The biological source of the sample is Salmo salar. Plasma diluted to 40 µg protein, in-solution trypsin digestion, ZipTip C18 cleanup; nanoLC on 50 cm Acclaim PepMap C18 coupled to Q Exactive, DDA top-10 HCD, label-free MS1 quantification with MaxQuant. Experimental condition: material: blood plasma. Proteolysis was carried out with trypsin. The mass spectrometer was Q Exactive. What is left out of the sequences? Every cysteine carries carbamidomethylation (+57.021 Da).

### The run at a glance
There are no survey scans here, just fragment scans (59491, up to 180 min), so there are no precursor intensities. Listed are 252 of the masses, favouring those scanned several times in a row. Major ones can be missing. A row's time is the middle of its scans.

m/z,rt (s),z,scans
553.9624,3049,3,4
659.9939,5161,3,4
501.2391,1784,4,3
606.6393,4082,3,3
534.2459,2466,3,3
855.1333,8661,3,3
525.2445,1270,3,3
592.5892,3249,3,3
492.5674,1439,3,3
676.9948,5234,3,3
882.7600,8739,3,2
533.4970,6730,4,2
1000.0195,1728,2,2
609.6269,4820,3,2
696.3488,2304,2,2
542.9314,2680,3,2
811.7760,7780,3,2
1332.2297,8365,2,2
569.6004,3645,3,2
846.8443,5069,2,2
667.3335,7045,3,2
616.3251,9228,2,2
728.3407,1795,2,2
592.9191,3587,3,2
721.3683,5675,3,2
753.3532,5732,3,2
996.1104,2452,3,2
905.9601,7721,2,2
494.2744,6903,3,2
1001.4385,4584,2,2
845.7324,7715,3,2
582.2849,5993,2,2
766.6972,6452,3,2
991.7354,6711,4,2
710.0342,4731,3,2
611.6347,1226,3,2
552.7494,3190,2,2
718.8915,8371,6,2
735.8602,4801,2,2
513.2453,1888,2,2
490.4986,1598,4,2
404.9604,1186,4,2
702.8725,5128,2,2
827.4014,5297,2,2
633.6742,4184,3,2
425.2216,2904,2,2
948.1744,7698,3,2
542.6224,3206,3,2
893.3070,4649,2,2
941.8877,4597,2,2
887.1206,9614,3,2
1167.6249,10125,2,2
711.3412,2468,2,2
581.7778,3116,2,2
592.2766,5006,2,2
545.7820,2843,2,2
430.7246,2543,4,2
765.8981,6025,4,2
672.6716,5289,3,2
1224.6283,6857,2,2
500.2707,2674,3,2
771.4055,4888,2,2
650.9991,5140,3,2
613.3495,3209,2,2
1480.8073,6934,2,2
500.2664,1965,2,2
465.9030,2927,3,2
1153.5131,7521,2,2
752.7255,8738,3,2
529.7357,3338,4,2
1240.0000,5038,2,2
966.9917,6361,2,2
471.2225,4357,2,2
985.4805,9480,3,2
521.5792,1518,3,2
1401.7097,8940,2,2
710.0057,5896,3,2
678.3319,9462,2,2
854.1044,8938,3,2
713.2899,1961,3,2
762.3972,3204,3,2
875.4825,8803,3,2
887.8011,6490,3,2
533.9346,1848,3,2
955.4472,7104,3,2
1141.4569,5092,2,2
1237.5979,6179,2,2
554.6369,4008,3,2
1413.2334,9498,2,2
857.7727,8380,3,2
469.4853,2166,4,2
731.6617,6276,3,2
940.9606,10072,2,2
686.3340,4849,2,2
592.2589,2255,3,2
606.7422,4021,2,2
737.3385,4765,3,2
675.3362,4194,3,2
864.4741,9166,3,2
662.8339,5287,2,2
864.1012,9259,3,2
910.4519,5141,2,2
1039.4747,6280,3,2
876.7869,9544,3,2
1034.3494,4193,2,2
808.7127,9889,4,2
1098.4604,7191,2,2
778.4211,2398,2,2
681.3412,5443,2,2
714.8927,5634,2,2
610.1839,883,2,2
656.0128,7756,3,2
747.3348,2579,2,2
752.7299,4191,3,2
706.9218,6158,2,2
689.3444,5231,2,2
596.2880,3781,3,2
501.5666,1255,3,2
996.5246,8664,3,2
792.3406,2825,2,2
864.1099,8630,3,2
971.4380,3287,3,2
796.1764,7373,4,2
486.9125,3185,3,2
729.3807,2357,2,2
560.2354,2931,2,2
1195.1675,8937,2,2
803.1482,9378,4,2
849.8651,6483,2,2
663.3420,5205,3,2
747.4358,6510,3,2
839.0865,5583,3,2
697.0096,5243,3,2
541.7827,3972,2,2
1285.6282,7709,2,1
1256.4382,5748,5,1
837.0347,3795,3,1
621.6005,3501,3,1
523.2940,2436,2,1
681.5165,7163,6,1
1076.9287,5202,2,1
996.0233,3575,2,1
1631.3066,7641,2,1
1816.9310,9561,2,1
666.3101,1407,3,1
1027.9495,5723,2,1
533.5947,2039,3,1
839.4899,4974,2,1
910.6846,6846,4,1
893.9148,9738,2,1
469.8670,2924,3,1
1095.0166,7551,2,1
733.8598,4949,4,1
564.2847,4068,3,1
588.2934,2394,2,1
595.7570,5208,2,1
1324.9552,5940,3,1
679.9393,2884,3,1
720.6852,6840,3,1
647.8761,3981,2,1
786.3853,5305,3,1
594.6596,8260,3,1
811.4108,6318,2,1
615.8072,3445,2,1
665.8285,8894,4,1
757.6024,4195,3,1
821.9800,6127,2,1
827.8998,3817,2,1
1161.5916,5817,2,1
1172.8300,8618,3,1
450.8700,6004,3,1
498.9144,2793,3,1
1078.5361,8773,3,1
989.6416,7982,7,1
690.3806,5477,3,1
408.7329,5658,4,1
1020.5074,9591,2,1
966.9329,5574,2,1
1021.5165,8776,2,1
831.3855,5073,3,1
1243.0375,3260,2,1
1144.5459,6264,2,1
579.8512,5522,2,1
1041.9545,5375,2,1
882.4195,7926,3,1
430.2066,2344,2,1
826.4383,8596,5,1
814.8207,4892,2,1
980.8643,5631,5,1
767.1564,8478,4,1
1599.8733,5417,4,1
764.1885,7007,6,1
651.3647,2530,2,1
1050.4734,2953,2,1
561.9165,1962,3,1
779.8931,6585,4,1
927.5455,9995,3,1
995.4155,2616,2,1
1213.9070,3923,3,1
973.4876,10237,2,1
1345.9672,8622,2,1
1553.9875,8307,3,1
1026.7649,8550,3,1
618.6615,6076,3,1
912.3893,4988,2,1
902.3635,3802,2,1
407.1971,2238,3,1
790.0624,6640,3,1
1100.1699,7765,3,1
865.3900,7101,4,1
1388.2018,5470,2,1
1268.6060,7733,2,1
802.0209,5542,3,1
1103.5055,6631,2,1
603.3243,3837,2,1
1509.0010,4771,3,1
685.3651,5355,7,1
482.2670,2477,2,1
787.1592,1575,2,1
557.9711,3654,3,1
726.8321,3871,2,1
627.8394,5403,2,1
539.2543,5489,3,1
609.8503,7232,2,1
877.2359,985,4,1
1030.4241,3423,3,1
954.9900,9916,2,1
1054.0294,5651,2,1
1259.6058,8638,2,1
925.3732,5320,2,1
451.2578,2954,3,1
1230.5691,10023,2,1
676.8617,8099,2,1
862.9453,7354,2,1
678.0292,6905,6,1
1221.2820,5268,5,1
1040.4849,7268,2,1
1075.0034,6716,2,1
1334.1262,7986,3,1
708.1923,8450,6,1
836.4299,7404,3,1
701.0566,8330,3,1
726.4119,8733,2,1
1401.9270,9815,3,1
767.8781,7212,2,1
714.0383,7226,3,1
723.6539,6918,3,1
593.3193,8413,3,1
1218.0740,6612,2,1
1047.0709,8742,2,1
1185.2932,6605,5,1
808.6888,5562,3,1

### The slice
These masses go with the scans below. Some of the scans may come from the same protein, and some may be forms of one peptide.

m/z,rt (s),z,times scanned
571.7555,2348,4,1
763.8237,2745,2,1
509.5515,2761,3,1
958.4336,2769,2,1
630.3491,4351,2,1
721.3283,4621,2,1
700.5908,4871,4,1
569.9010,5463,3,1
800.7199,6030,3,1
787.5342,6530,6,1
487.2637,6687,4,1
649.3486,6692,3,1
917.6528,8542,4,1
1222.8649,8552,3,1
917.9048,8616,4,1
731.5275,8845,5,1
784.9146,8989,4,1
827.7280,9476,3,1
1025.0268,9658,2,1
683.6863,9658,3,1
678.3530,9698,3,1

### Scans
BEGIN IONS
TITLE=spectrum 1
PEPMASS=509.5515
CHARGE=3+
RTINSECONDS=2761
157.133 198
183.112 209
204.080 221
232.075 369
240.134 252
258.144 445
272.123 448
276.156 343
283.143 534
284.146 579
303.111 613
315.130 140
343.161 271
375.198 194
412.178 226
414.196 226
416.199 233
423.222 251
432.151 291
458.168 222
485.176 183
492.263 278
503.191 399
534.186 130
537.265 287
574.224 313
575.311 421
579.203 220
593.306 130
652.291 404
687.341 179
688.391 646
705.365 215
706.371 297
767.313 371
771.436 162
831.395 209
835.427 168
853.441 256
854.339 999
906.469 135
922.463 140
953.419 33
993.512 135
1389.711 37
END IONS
Potential peptides: {"CAAEAAVSDDNFEK": 0.99}
From: Albumin 2 (alb2, Q03156)
Fragment annotation:
- 204.080: a(2)
- 232.075: b(2)
- 258.144: y(2)-H2O
- 272.123: internal AAE
- 276.156: y(2)
- 303.111: b(3)
- 343.161: internal AAEA
- 423.222: y(3)
- 432.151: b(4)
- 485.176: b(5)-H2O
- 503.191: b(5)
- 537.265: y(4)
- 574.224: b(6)
- 652.291: y(5)
- 767.313: y(6)
- 854.339: y(7)
- 953.419: y(8)

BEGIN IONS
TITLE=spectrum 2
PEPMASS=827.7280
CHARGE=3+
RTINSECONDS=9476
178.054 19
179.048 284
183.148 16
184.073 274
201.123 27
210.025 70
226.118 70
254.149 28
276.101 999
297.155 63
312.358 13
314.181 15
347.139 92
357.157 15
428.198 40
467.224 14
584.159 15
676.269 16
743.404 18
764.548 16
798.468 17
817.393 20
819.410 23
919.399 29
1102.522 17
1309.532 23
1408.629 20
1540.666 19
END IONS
Potential peptides: {"MPQASFQEMAGMVDKIVATVAPC": 0.90}
From: Albumin 2 (alb2, Q03156)
Fragment annotation:
- 179.048: y(1)
- 201.123: internal TV
- 226.118: internal PQ
- 276.101: y(2)
- 297.155: internal PQA
- 347.139: y(3)
- 357.157: b(3)
- 428.198: b(4)
- 919.399: b(8)
- 1309.532: b(12)
- 1408.629: b(13)

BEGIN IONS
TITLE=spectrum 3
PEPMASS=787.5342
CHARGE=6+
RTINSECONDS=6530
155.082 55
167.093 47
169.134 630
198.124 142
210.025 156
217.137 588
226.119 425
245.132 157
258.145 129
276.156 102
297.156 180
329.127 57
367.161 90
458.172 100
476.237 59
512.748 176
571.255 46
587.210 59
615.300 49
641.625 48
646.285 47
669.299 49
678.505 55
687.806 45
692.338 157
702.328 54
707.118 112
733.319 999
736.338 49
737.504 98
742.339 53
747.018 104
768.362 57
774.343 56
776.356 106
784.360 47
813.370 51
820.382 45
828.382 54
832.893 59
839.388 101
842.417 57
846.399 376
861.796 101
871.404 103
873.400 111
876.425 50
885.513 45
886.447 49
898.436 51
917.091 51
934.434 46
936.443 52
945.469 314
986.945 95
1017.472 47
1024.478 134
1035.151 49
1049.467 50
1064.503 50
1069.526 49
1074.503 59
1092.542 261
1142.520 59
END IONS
Potential peptides: no peptide assigned

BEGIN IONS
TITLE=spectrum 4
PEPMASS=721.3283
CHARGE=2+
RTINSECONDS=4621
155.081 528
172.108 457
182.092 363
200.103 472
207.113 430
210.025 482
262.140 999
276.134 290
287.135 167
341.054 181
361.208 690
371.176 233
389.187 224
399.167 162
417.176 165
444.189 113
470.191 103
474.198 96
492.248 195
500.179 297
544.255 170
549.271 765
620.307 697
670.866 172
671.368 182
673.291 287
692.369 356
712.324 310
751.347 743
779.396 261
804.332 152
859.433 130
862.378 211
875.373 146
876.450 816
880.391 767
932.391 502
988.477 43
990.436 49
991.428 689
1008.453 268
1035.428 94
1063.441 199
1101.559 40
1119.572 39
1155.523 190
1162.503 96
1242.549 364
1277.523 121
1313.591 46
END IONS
Potential peptides: {"QASFQEMAGMVDK": 0.99}
From: Albumin 2 (alb2, Q03156)
Fragment annotation:
- 172.108: a(2)
- 182.092: b(2)-H2O
- 200.103: b(2)
- 262.140: y(2)
- 276.134: internal FQ
- 287.135: b(3)
- 361.208: y(3)
- 417.176: b(4)-NH3
- 492.248: y(4)
- 544.255: b(5)-H2O
- 549.271: y(5)
- 620.307: y(6)
- 673.291: b(6)-H2O
- 712.324: parent-H2O++
- 751.347: y(7)
- 804.332: b(7)-H2O
- 862.378: y(8)-H2O
- 875.373: b(8)-H2O
- 880.391: y(8)
- 932.391: b(9)-H2O
- 990.436: y(9)-H2O
- 991.428: y(9)-NH3
- 1008.453: y(9)
- 1063.441: b(10)-H2O
- 1155.523: y(10)
- 1162.503: b(11)-H2O
- 1242.549: y(11)
- 1277.523: b(12)-H2O
- 1313.591: y(12)

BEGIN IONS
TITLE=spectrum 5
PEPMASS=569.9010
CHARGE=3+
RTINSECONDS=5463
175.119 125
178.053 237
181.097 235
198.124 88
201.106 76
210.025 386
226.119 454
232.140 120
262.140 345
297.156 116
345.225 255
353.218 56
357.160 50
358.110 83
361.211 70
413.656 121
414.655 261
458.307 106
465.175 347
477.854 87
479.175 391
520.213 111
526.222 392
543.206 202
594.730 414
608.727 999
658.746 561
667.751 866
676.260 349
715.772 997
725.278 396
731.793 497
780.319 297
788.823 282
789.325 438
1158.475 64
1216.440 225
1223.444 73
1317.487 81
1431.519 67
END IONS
Potential peptides: unassigned

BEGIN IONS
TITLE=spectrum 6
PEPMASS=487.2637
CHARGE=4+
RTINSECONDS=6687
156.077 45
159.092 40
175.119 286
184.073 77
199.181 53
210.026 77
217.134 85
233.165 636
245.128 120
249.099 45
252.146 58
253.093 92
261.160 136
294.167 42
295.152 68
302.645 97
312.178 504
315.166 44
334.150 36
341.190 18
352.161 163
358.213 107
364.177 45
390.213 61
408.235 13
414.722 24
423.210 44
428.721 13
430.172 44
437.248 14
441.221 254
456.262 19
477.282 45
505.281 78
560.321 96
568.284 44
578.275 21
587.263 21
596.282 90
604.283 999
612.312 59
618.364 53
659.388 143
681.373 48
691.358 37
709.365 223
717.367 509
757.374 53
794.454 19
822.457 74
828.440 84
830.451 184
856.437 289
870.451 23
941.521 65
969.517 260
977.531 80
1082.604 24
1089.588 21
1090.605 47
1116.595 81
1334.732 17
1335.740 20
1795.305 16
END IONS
Potential peptides: {"FIVDHPFLFLIYEHR": 0.99}
From: Heparin cofactor 2 (LOC106580206, A0A1S3NM66)
Fragment annotation:
- 175.119: y(1)
- 217.134: internal PF-CO
- 233.165: a(2)
- 245.128: internal PF
- 253.093: internal DH
- 261.160: b(2)
- 294.167: y(2)-H2O
- 295.152: y(2)-NH3
- 302.645: y(4)++
- 312.178: y(2)
- 352.161: internal VDH
- 358.213: internal PFL
- 423.210: y(3)-H2O
- 428.721: b(7)++
- 430.172: internal YEH
- 441.221: y(3)
- 505.281: internal PFLF
- 587.263: y(4)-NH3
- 604.283: y(4)
- 612.312: b(5)
- 618.364: internal PFLFL
- 681.373: a(6)
- 691.358: b(6)-H2O
- 709.365: b(6)
- 717.367: y(5)
- 828.440: a(7)
- 830.451: y(6)
- 856.437: b(7)
- 941.521: a(8)
- 969.517: b(8)
- 977.531: y(7)
- 1090.605: y(8)
- 1116.595: b(9)
- 1334.732: y(10)
- 1335.740: y(10) 13C

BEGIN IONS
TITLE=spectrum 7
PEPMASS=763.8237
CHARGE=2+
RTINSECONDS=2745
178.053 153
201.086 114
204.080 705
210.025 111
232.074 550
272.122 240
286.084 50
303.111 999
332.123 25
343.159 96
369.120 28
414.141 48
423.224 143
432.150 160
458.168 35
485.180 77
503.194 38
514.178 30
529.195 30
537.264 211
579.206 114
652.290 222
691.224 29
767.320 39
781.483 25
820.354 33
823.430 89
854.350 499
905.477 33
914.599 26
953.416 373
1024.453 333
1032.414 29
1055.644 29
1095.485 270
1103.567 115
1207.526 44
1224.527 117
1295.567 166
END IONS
Same neutral mass as scan 1, in a different charge state and at about the same time. Recurring here: that scan's b(4), b(5), y(3), y(4), y(5), y(6), y(7) and y(8).
Potential peptides: {"CAAEAAVSDDNFEK": 0.99}
From: Albumin 2 (alb2, Q03156)
Fragment annotation:
- 201.086: internal AE
- 204.080: a(2)
- 232.074: b(2)
- 272.122: internal AAE
- 303.111: b(3)
- 343.159: internal AAEA
- 414.141: b(4)-H2O
- 423.224: y(3)
- 432.150: b(4)
- 485.180: b(5)-H2O
- 503.194: b(5)
- 537.264: y(4)
- 652.290: y(5)
- 767.320: y(6)
- 854.350: y(7)
- 953.416: y(8)
- 1024.453: y(9)
- 1095.485: y(10)
- 1224.527: y(11)
- 1295.567: y(12)

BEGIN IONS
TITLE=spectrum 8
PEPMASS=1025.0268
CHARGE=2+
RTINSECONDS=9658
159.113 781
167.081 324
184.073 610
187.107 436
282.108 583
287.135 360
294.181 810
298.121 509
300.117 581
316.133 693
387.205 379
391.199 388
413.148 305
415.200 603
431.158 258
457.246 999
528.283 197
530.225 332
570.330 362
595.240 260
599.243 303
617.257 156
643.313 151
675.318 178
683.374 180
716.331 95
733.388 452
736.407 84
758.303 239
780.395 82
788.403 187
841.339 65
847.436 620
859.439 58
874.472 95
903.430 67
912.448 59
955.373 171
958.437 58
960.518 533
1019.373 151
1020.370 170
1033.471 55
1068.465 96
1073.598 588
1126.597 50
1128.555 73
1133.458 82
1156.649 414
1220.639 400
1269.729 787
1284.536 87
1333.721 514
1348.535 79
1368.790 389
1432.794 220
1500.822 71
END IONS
Potential peptides: {"SVDPSMVLM[Oxidation]LLNYLYFK": 0.99}
From: Heparin cofactor 2 (LOC106580206, A0A1S3NM66)
Fragment annotation:
- 159.113: a(2)
- 187.107: b(2)
- 282.108: internal DPS-H2O
- 294.181: y(2)
- 298.121: internal PSM-H2O
- 300.117: internal DPS
- 316.133: internal PSM
- 391.199: internal LNY
- 415.200: internal PSMV
- 431.158: internal DPSM
- 457.246: y(3)
- 528.283: internal PSMVL
- 570.330: y(4)
- 599.243: b(6)-H2O
- 617.257: b(6)
- 675.318: internal PSMVLM[Oxidation]
- 716.331: b(7)
- 733.388: y(5)
- 847.436: y(6)
- 874.472: y(14)++
- 912.448: b(9)-CH4SO
- 958.437: b(9)-H2O
- 960.518: y(7)
- 1073.598: y(8)
- 1220.639: y(9)
- 1269.729: y(10)-CH4SO
- 1333.721: y(10)
- 1368.790: y(11)-CH4SO
- 1432.794: y(11)

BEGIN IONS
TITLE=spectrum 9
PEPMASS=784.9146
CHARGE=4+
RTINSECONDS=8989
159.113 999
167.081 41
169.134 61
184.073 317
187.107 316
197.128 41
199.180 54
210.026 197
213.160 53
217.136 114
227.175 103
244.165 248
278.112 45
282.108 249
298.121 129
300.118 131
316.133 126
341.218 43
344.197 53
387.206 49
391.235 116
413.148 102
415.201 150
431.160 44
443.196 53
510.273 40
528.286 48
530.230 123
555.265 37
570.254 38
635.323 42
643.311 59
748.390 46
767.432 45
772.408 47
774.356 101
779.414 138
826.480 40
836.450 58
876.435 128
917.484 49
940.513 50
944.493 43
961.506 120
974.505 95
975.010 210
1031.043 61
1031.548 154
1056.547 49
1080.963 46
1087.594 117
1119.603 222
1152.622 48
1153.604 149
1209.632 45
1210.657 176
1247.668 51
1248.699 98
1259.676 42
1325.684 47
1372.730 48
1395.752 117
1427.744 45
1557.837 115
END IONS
Potential peptides: {"SVDPSMVLMLLNYLYFKGTWQQKFPK as its M+3 isotope": 0.80, "SVDPSMVLMLLN[Deamidated]YLYFKGTWQQKFPK as its M+2 isotope": 0.10}
From: Heparin cofactor 2 (LOC106580206, A0A1S3NM66)
Fragment annotation (top candidate):
- 159.113: a(2)
- 187.107: b(2)
- 244.165: y(2)
- 282.108: internal DPS-H2O
- 298.121: internal PSM-H2O
- 300.118: internal DPS
- 316.133: internal PSM
- 341.218: internal LLN
- 344.197: internal MVL
- 391.235: y(3)
- 415.201: internal PSMV
- 431.160: internal DPSM
- 528.286: internal PSMVL
- 779.414: y(12)++
- 917.484: y(14)++
- 944.493: y(7)-NH3
- 974.505: y(15)++
- 975.010: y(15)++ 13C
- 1031.043: y(16)++
- 1031.548: y(16)++ 13C
- 1087.594: y(17)++
- 1119.603: y(9)
- 1209.632: y(19)++
- 1247.668: y(10)
- 1557.837: y(12)

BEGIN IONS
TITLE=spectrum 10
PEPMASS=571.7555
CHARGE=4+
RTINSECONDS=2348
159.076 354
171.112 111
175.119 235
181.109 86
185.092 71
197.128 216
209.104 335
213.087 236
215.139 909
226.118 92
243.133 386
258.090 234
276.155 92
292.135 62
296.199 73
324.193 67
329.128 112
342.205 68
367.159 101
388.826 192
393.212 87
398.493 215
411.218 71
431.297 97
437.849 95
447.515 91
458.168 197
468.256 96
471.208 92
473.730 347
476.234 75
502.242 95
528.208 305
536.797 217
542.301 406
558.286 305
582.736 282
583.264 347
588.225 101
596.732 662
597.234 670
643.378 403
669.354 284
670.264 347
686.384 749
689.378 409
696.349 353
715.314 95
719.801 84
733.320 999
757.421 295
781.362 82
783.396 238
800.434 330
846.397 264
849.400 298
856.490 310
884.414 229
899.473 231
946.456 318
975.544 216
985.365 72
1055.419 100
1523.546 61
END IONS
Potential peptides: {"HACCKDEPGHFVLPCAEEK": 0.99}
From: Albumin 2 (alb2, Q03156)
Fragment annotation:
- 181.109: a(2)
- 209.104: b(2)
- 276.155: y(2)
- 329.128: b(5)++
- 367.159: y(6)++
- 458.168: internal PCAE
- 476.234: y(4)
- 528.208: b(9)++
- 588.225: b(10)-NH3++
- 596.732: b(10)++
- 597.234: b(10)++ 13C
- 670.264: b(11)++
- 715.314: y(6)-H2O
- 719.801: b(12)++
- 733.320: y(6)
- 846.397: y(7)
- 1055.419: b(9)

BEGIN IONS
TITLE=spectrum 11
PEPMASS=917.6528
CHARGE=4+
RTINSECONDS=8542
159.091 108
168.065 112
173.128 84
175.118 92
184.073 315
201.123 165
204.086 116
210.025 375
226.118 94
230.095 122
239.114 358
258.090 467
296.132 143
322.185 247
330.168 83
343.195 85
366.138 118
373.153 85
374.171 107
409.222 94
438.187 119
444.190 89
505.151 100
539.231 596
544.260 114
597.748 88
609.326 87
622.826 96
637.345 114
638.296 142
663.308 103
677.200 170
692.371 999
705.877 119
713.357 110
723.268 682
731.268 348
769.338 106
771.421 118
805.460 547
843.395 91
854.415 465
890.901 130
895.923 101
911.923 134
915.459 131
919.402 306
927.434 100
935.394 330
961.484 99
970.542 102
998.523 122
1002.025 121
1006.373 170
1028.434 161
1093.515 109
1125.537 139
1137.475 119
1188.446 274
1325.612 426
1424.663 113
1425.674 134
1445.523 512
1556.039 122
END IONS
Potential peptides: {"M[Oxidation]PQASFQEMAGMVDKIVATVAPCCSGDMVTCMK as its M+1 isotope": 0.85}
From: Albumin 2 (alb2, Q03156)
Fragment annotation:
- 343.195: internal VDK
- 373.153: b(3)
- 438.187: y(3)
- 444.190: b(4)
- 505.151: internal PCCS
- 539.231: y(4)
- 638.296: y(5)
- 677.200: internal PCCSGD
- 723.268: y(12)++
- 769.338: y(6)
- 890.901: b(16)++
- 935.394: b(8)
- 1028.434: y(9)
- 1137.475: b(10)
- 1188.446: y(10)
- 1445.523: y(12)

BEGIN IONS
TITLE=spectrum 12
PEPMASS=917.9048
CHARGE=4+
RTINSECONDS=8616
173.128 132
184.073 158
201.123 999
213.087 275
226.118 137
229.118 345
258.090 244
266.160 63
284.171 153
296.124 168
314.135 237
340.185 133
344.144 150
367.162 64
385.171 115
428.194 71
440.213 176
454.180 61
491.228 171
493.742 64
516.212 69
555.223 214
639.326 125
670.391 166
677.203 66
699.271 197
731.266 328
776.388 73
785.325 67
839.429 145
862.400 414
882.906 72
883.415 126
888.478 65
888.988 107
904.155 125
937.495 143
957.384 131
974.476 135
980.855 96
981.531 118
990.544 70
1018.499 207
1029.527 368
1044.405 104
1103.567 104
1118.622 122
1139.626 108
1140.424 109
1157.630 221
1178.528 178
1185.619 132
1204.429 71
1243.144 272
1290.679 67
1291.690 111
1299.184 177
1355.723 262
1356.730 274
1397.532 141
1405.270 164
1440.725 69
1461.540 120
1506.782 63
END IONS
Potential peptides: {"MPQASFQEMAGMVDKIVATVAPCCSGDMVTCM[Oxidation]K as its M+2 isotope": 0.90}
From: Albumin 2 (alb2, Q03156)
Fragment annotation:
- 428.194: b(4)
- 454.180: y(3)
- 491.228: y(4)-CH4SO
- 555.223: y(4)
- 699.271: y(12)-CH4SO++
- 731.266: y(12)++
- 785.325: y(6)
- 882.906: b(16)++
- 883.415: b(16)++ 13C
- 957.384: y(8)
- 1018.499: b(19)++
- 1044.405: y(9)
- 1204.429: y(10)
- 1397.532: y(12)-CH4SO
- 1461.540: y(12)

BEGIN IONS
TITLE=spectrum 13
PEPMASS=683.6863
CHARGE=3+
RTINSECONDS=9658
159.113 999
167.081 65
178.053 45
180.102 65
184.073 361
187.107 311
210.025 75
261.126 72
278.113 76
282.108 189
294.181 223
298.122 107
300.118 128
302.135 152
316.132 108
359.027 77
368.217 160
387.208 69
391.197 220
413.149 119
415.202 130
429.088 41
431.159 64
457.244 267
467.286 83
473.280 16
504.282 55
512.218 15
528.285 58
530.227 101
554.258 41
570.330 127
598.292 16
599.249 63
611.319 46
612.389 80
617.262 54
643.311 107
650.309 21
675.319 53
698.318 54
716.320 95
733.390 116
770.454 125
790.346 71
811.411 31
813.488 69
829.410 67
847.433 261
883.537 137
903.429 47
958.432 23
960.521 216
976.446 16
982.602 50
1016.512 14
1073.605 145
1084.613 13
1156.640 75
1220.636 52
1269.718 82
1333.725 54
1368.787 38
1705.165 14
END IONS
Same neutral mass as scan 8, at another charge and at about the same time. Shared peaks include that scan's y(3), y(4), y(5), y(6), y(7), y(8), y(9) and y(10).
Potential peptides: {"SVDPSMVLM[Oxidation]LLNYLYFK": 0.98}
From: Heparin cofactor 2 (LOC106580206, A0A1S3NM66)
Fragment annotation:
- 159.113: a(2)
- 187.107: b(2)
- 261.126: internal LM[Oxidation]
- 278.113: internal NY
- 282.108: internal DPS-H2O
- 294.181: y(2)
- 298.122: internal PSM-H2O
- 300.118: internal DPS
- 302.135: b(3)
- 316.132: internal PSM
- 391.197: internal LNY
- 415.202: internal PSMV
- 431.159: internal DPSM
- 457.244: y(3)
- 473.280: internal VLM[Oxidation]L
- 504.282: internal LLNY
- 528.285: internal PSMVL
- 554.258: internal NYLY
- 570.330: y(4)
- 599.249: b(6)-H2O
- 617.262: b(6)
- 675.319: internal PSMVLM[Oxidation]
- 698.318: b(7)-H2O
- 733.390: y(5)
- 829.410: b(8)
- 847.433: y(6)
- 958.432: b(9)-H2O
- 960.521: y(7)
- 976.446: b(9)
- 1073.605: y(8)
- 1156.640: y(9)-CH4SO
- 1220.636: y(9)
- 1269.718: y(10)-CH4SO
- 1333.725: y(10)
- 1368.787: y(11)-CH4SO

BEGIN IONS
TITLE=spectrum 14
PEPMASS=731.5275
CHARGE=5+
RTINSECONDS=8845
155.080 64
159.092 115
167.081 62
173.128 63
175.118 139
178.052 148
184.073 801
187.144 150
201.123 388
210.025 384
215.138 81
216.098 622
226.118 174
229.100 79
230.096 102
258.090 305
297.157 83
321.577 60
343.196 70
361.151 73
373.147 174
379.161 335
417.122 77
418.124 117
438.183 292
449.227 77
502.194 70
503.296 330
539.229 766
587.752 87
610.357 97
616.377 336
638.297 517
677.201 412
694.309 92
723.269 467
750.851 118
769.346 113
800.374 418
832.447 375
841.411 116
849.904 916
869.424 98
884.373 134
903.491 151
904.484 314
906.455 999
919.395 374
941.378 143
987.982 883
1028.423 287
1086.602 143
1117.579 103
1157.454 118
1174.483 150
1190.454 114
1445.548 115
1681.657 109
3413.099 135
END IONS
Potential peptides: {"MPQASFQEMAGMVDKIVATVAPCCSGDMVTCMK as its M+3 isotope": 0.90}
From: Albumin 2 (alb2, Q03156)
Fragment annotation:
- 229.100: b(2)
- 297.157: internal PQA
- 343.196: internal VDK
- 361.151: internal VTC
- 438.183: y(3)
- 539.229: y(4)
- 638.297: y(5)
- 677.201: internal PCCSGD
- 723.269: y(12)++
- 769.346: y(6)
- 884.373: y(7)
- 919.395: b(8)
- 941.378: y(8)
- 1028.423: y(9)
- 1445.548: y(12)

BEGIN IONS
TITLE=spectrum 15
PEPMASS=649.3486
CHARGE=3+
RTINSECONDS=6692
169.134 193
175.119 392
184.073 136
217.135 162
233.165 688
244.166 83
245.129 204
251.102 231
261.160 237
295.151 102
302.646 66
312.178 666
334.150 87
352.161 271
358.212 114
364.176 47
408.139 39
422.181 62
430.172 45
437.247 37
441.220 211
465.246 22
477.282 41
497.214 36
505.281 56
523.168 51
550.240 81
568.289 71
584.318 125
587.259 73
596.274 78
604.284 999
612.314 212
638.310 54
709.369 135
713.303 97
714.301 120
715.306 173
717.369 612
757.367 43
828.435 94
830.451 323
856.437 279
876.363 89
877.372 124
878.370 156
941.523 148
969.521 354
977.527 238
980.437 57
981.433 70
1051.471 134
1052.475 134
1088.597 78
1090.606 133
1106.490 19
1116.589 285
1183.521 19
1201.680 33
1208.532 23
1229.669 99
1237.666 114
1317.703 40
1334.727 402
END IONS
The same neutral mass as scan 6, at another charge and at about the same time. Recurring here: scan 6's y(3), y(4), y(4)++, y(5), y(6), y(7), y(8) and y(10).
Potential peptides: {"FIVDHPFLFLIYEHR": 0.99}
From: Heparin cofactor 2 (LOC106580206, A0A1S3NM66)
Fragment annotation:
- 175.119: y(1)
- 217.135: internal PF-CO
- 233.165: a(2)
- 245.129: internal PF
- 261.160: b(2)
- 295.151: y(2)-NH3
- 302.646: y(4)++
- 312.178: y(2)
- 352.161: internal VDH
- 358.212: internal PFL
- 430.172: internal YEH
- 441.220: y(3)
- 465.246: internal IVDH
- 497.214: internal DHPF
- 505.281: internal PFLF
- 584.318: a(5)
- 587.259: y(4)-NH3
- 604.284: y(4)
- 612.314: b(5)
- 709.369: b(6)
- 717.369: y(5)
- 828.435: a(7)
- 830.451: y(6)
- 856.437: b(7)
- 941.523: a(8)
- 969.521: b(8)
- 977.527: y(7)
- 1088.597: a(9)
- 1090.606: y(8)
- 1116.589: b(9)
- 1201.680: a(10)
- 1229.669: b(10)
- 1237.666: y(9)
- 1317.703: y(10)-NH3
- 1334.727: y(10)

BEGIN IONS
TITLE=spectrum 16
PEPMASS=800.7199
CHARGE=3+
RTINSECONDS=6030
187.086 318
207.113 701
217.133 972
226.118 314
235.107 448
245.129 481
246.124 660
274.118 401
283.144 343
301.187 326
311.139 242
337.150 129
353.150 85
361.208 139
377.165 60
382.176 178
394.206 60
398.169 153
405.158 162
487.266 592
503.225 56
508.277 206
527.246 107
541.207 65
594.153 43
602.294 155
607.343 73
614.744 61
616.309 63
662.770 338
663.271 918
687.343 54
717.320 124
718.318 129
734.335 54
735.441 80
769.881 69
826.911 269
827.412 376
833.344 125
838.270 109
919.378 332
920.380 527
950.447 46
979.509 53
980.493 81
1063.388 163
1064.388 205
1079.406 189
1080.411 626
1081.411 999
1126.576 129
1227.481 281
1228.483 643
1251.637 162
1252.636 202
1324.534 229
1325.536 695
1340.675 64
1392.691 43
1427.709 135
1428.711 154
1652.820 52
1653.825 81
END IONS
Potential peptides: {"AYYFAEPQSVDFEDKVFVDK as its M+3 isotope": 0.99}
From: Heparin cofactor 2 (LOC106580206, A0A1S3NM66)
Fragment annotation:
- 207.113: a(2)
- 235.107: b(2)
- 361.208: y(3)
- 398.169: b(3)
- 508.277: y(4)
- 607.343: y(5)
- 735.441: y(6)
- 826.911: y(14)++
- 827.412: y(14)++ 13C
- 979.509: y(8)
- 1126.576: y(9)
- 1340.675: y(11)
- 1427.709: y(12)
- 1428.711: y(12) 13C
- 1652.820: y(14)
- 1653.825: y(14) 13C

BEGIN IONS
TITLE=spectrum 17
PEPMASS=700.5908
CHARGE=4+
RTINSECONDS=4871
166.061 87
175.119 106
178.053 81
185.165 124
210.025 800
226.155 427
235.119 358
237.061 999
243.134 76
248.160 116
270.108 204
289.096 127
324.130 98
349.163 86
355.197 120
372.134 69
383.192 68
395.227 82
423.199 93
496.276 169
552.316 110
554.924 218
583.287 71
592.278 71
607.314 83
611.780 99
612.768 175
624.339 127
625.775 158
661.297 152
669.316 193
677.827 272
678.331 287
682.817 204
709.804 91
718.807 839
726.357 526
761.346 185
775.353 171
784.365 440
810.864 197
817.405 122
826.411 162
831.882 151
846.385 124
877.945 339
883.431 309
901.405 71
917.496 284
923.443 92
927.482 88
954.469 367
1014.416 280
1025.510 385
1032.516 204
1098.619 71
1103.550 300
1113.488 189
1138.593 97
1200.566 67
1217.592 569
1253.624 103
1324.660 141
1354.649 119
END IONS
Potential peptides: {"PKPDGLSEHYDVHADIAAVCQTFTK": 0.99}
From: Albumin 2 (alb2, Q03156)
Fragment annotation:
- 226.155: b(2)
- 248.160: y(2)
- 270.108: internal PDG
- 324.130: internal HAD
- 383.192: internal PDGL
- 395.227: y(3)
- 423.199: internal DVHA
- 496.276: y(4)
- 592.278: b(16)+++
- 607.314: y(5)-NH3
- 611.780: b(11)-NH3++
- 624.339: y(5)
- 661.297: b(12)-NH3++
- 784.365: y(6)
- 883.431: y(7)
- 923.443: b(17)++
- 954.469: y(8)
- 1025.510: y(9)
- 1138.593: y(10)
- 1253.624: y(11)
- 1324.660: y(12)

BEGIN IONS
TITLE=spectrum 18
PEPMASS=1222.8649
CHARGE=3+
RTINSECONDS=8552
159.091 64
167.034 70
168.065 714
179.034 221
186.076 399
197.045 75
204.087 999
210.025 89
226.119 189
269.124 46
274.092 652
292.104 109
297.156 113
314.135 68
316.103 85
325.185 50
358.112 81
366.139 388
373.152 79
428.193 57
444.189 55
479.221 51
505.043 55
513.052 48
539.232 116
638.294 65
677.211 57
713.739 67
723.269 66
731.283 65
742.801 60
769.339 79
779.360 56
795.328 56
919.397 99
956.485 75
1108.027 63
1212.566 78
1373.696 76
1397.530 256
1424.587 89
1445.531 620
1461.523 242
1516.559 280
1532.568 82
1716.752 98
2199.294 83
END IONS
Potential peptides: {"MPQASFQEMAGM[Oxidation]VDKIVATVAPCCSGDMVTCMK": 0.30, "MPQASFQEM[Oxidation]AGMVDKIVATVAPCCSGDMVTCMK": 0.30, "M[Oxidation]PQASFQEMAGMVDKIVATVAPCCSGDMVTCMK": 0.25}
From: Albumin 2 (alb2, Q03156)
Fragment annotation (top candidate):
- 428.193: b(4)
- 539.232: y(4)
- 638.294: y(5)
- 723.269: y(12)++
- 769.339: y(6)
- 919.397: b(8)
- 1424.587: b(13)
- 1445.531: y(12)
- 1516.559: y(13)

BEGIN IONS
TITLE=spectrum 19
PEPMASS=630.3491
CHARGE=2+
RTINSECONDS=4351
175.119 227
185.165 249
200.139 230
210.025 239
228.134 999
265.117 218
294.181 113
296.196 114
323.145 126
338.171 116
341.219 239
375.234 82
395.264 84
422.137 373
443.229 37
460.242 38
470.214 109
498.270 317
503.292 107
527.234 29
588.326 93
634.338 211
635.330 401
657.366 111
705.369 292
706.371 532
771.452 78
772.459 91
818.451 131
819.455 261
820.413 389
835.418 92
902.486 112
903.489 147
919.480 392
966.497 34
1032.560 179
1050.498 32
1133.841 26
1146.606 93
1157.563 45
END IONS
Potential peptides: {"INLVNAHFGFK": 0.99}
From: Heparin cofactor 2 (LOC106580206, A0A1S3NM66)
Fragment annotation:
- 200.139: a(2)
- 228.134: b(2)
- 294.181: y(2)
- 323.145: internal NAH
- 341.219: b(3)
- 460.242: y(8)++
- 470.214: internal NAHF
- 498.270: y(4)
- 635.330: y(5)
- 706.371: y(6)
- 820.413: y(7)
- 919.480: y(8)
- 1032.560: y(9)
- 1146.606: y(10)
Likely interfering peptide: EYM[Oxidation]IAMQSLR (2+), giving y(1) 175.119, y(3) 375.234, y(4) 503.292, y(5) 634.338, y(6) 705.369, y(7) 818.451

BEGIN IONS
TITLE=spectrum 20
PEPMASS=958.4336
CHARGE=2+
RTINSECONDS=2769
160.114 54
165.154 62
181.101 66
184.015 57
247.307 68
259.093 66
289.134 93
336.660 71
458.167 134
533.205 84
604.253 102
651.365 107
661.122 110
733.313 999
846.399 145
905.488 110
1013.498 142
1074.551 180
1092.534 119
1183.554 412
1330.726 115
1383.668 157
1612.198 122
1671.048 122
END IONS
Potential peptides: {"CKDEPGHFVLPCAEEK": 0.90}
From: Albumin 2 (alb2, Q03156)
Fragment annotation:
- 259.093: internal EE
- 289.134: b(2)
- 458.167: internal PCAE
- 533.205: b(4)
- 733.313: y(6)
- 846.399: y(7)
- 1092.534: y(9)
- 1183.554: b(10)
- 1383.668: y(12)

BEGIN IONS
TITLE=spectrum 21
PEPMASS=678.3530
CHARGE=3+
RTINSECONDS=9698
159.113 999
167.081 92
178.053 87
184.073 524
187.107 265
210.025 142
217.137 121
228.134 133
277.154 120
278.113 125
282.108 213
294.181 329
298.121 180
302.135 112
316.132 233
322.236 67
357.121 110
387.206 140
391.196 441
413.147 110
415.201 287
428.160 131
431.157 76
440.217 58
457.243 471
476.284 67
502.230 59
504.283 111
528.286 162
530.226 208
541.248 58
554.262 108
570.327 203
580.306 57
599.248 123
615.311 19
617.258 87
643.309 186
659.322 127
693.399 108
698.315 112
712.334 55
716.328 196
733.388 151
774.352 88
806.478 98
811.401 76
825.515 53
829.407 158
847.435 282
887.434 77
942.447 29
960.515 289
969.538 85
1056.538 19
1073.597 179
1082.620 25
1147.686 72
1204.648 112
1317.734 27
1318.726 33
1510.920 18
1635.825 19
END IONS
Compared with scan 13, this peptide measures about 16.00 Da lighter. Shared peaks include scan 13's b(8), y(2), y(3), y(4), y(5), y(6), y(7) and y(8). Moved by the same mass: that scan's y(9) to 1204.648, y(10) to 1317.734.
Potential peptides: {"SVDPSMVLMLLNYLYFK": 0.99}
From: Heparin cofactor 2 (LOC106580206, A0A1S3NM66)
Fragment annotation:
- 159.113: a(2)
- 187.107: b(2)
- 228.134: internal LN
- 277.154: y(2)-NH3
- 278.113: internal NY
- 294.181: y(2)
- 298.121: internal PSM-H2O
- 302.135: b(3)
- 316.132: internal PSM
- 391.196: internal LNY
- 415.201: internal PSMV
- 431.157: internal DPSM
- 440.217: y(3)-NH3
- 457.243: y(3)
- 504.283: internal LLNY
- 528.286: internal PSMVL
- 554.262: internal NYLY
- 570.327: y(4)
- 599.248: b(6)-H2O
- 617.258: b(6)
- 659.322: internal PSMVLM
- 698.315: b(7)-H2O
- 716.328: b(7)
- 733.388: y(5)
- 811.401: b(8)-H2O
- 829.407: b(8)
- 847.435: y(6)
- 942.447: b(9)-H2O
- 960.515: y(7)
- 1073.597: y(8)
- 1204.648: y(9)
- 1317.734: y(10)

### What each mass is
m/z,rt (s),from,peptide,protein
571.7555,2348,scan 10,HACCKDEPGHFVLPCAEEK,alb2
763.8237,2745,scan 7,CAAEAAVSDDNFEK,alb2
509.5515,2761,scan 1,CAAEAAVSDDNFEK,alb2
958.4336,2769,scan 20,CKDEPGHFVLPCAEEK,alb2
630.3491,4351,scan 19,INLVNAHFGFK,Heparin cofactor 2 (A0A1S3NM66)
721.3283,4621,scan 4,QASFQEMAGMVDK,alb2
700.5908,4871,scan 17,PKPDGLSEHYDVHADIAAVCQTFTK,alb2
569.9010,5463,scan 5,unassigned,-
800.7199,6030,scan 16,AYYFAEPQSVDFEDKVFVDK as its M+3 isotope,Heparin cofactor 2 (A0A1S3NM66)
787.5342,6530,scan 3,unassigned,-
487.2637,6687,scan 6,FIVDHPFLFLIYEHR,Heparin cofactor 2 (A0A1S3NM66)
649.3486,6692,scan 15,FIVDHPFLFLIYEHR,Heparin cofactor 2 (A0A1S3NM66)
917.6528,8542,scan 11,M[Oxidation]PQASFQEMAGMVDKIVATVAPCCSGDMVTCMK as its M+1 isotope,alb2
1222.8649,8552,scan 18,MPQASFQEMAGM[Oxidation]VDKIVATVAPCCSGDMVTCMK (site uncertain),alb2
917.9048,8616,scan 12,MPQASFQEMAGMVDKIVATVAPCCSGDMVTCM[Oxidation]K as its M+2 isotope,alb2
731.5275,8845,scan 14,MPQASFQEMAGMVDKIVATVAPCCSGDMVTCMK as its M+3 isotope,alb2
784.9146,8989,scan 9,SVDPSMVLMLLNYLYFKGTWQQKFPK as its M+3 isotope (uncertain),Heparin cofactor 2 (A0A1S3NM66)
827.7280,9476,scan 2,MPQASFQEMAGMVDKIVATVAPC,alb2
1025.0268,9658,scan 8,SVDPSMVLM[Oxidation]LLNYLYFK,Heparin cofactor 2 (A0A1S3NM66)
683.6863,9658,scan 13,SVDPSMVLM[Oxidation]LLNYLYFK,Heparin cofactor 2 (A0A1S3NM66)
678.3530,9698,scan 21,SVDPSMVLMLLNYLYFK,Heparin cofactor 2 (A0A1S3NM66)

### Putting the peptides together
- Scans 1, 2, 4, 7, 10, 11, 12, 14, 17, 18 and 20: 7 peptides of Albumin 2 (alb2, Q03156). These scans cover residues 241-273, 317-341, 414-427 and 457-475 of its 608 residues.
- Scans 6, 8, 9, 13, 15, 16, 19 and 21: 5 peptides of Heparin cofactor 2 (LOC106580206, A0A1S3NM66). These scans cover residues 140-150, 256-275, 294-319 and 483-497 of its 513 residues.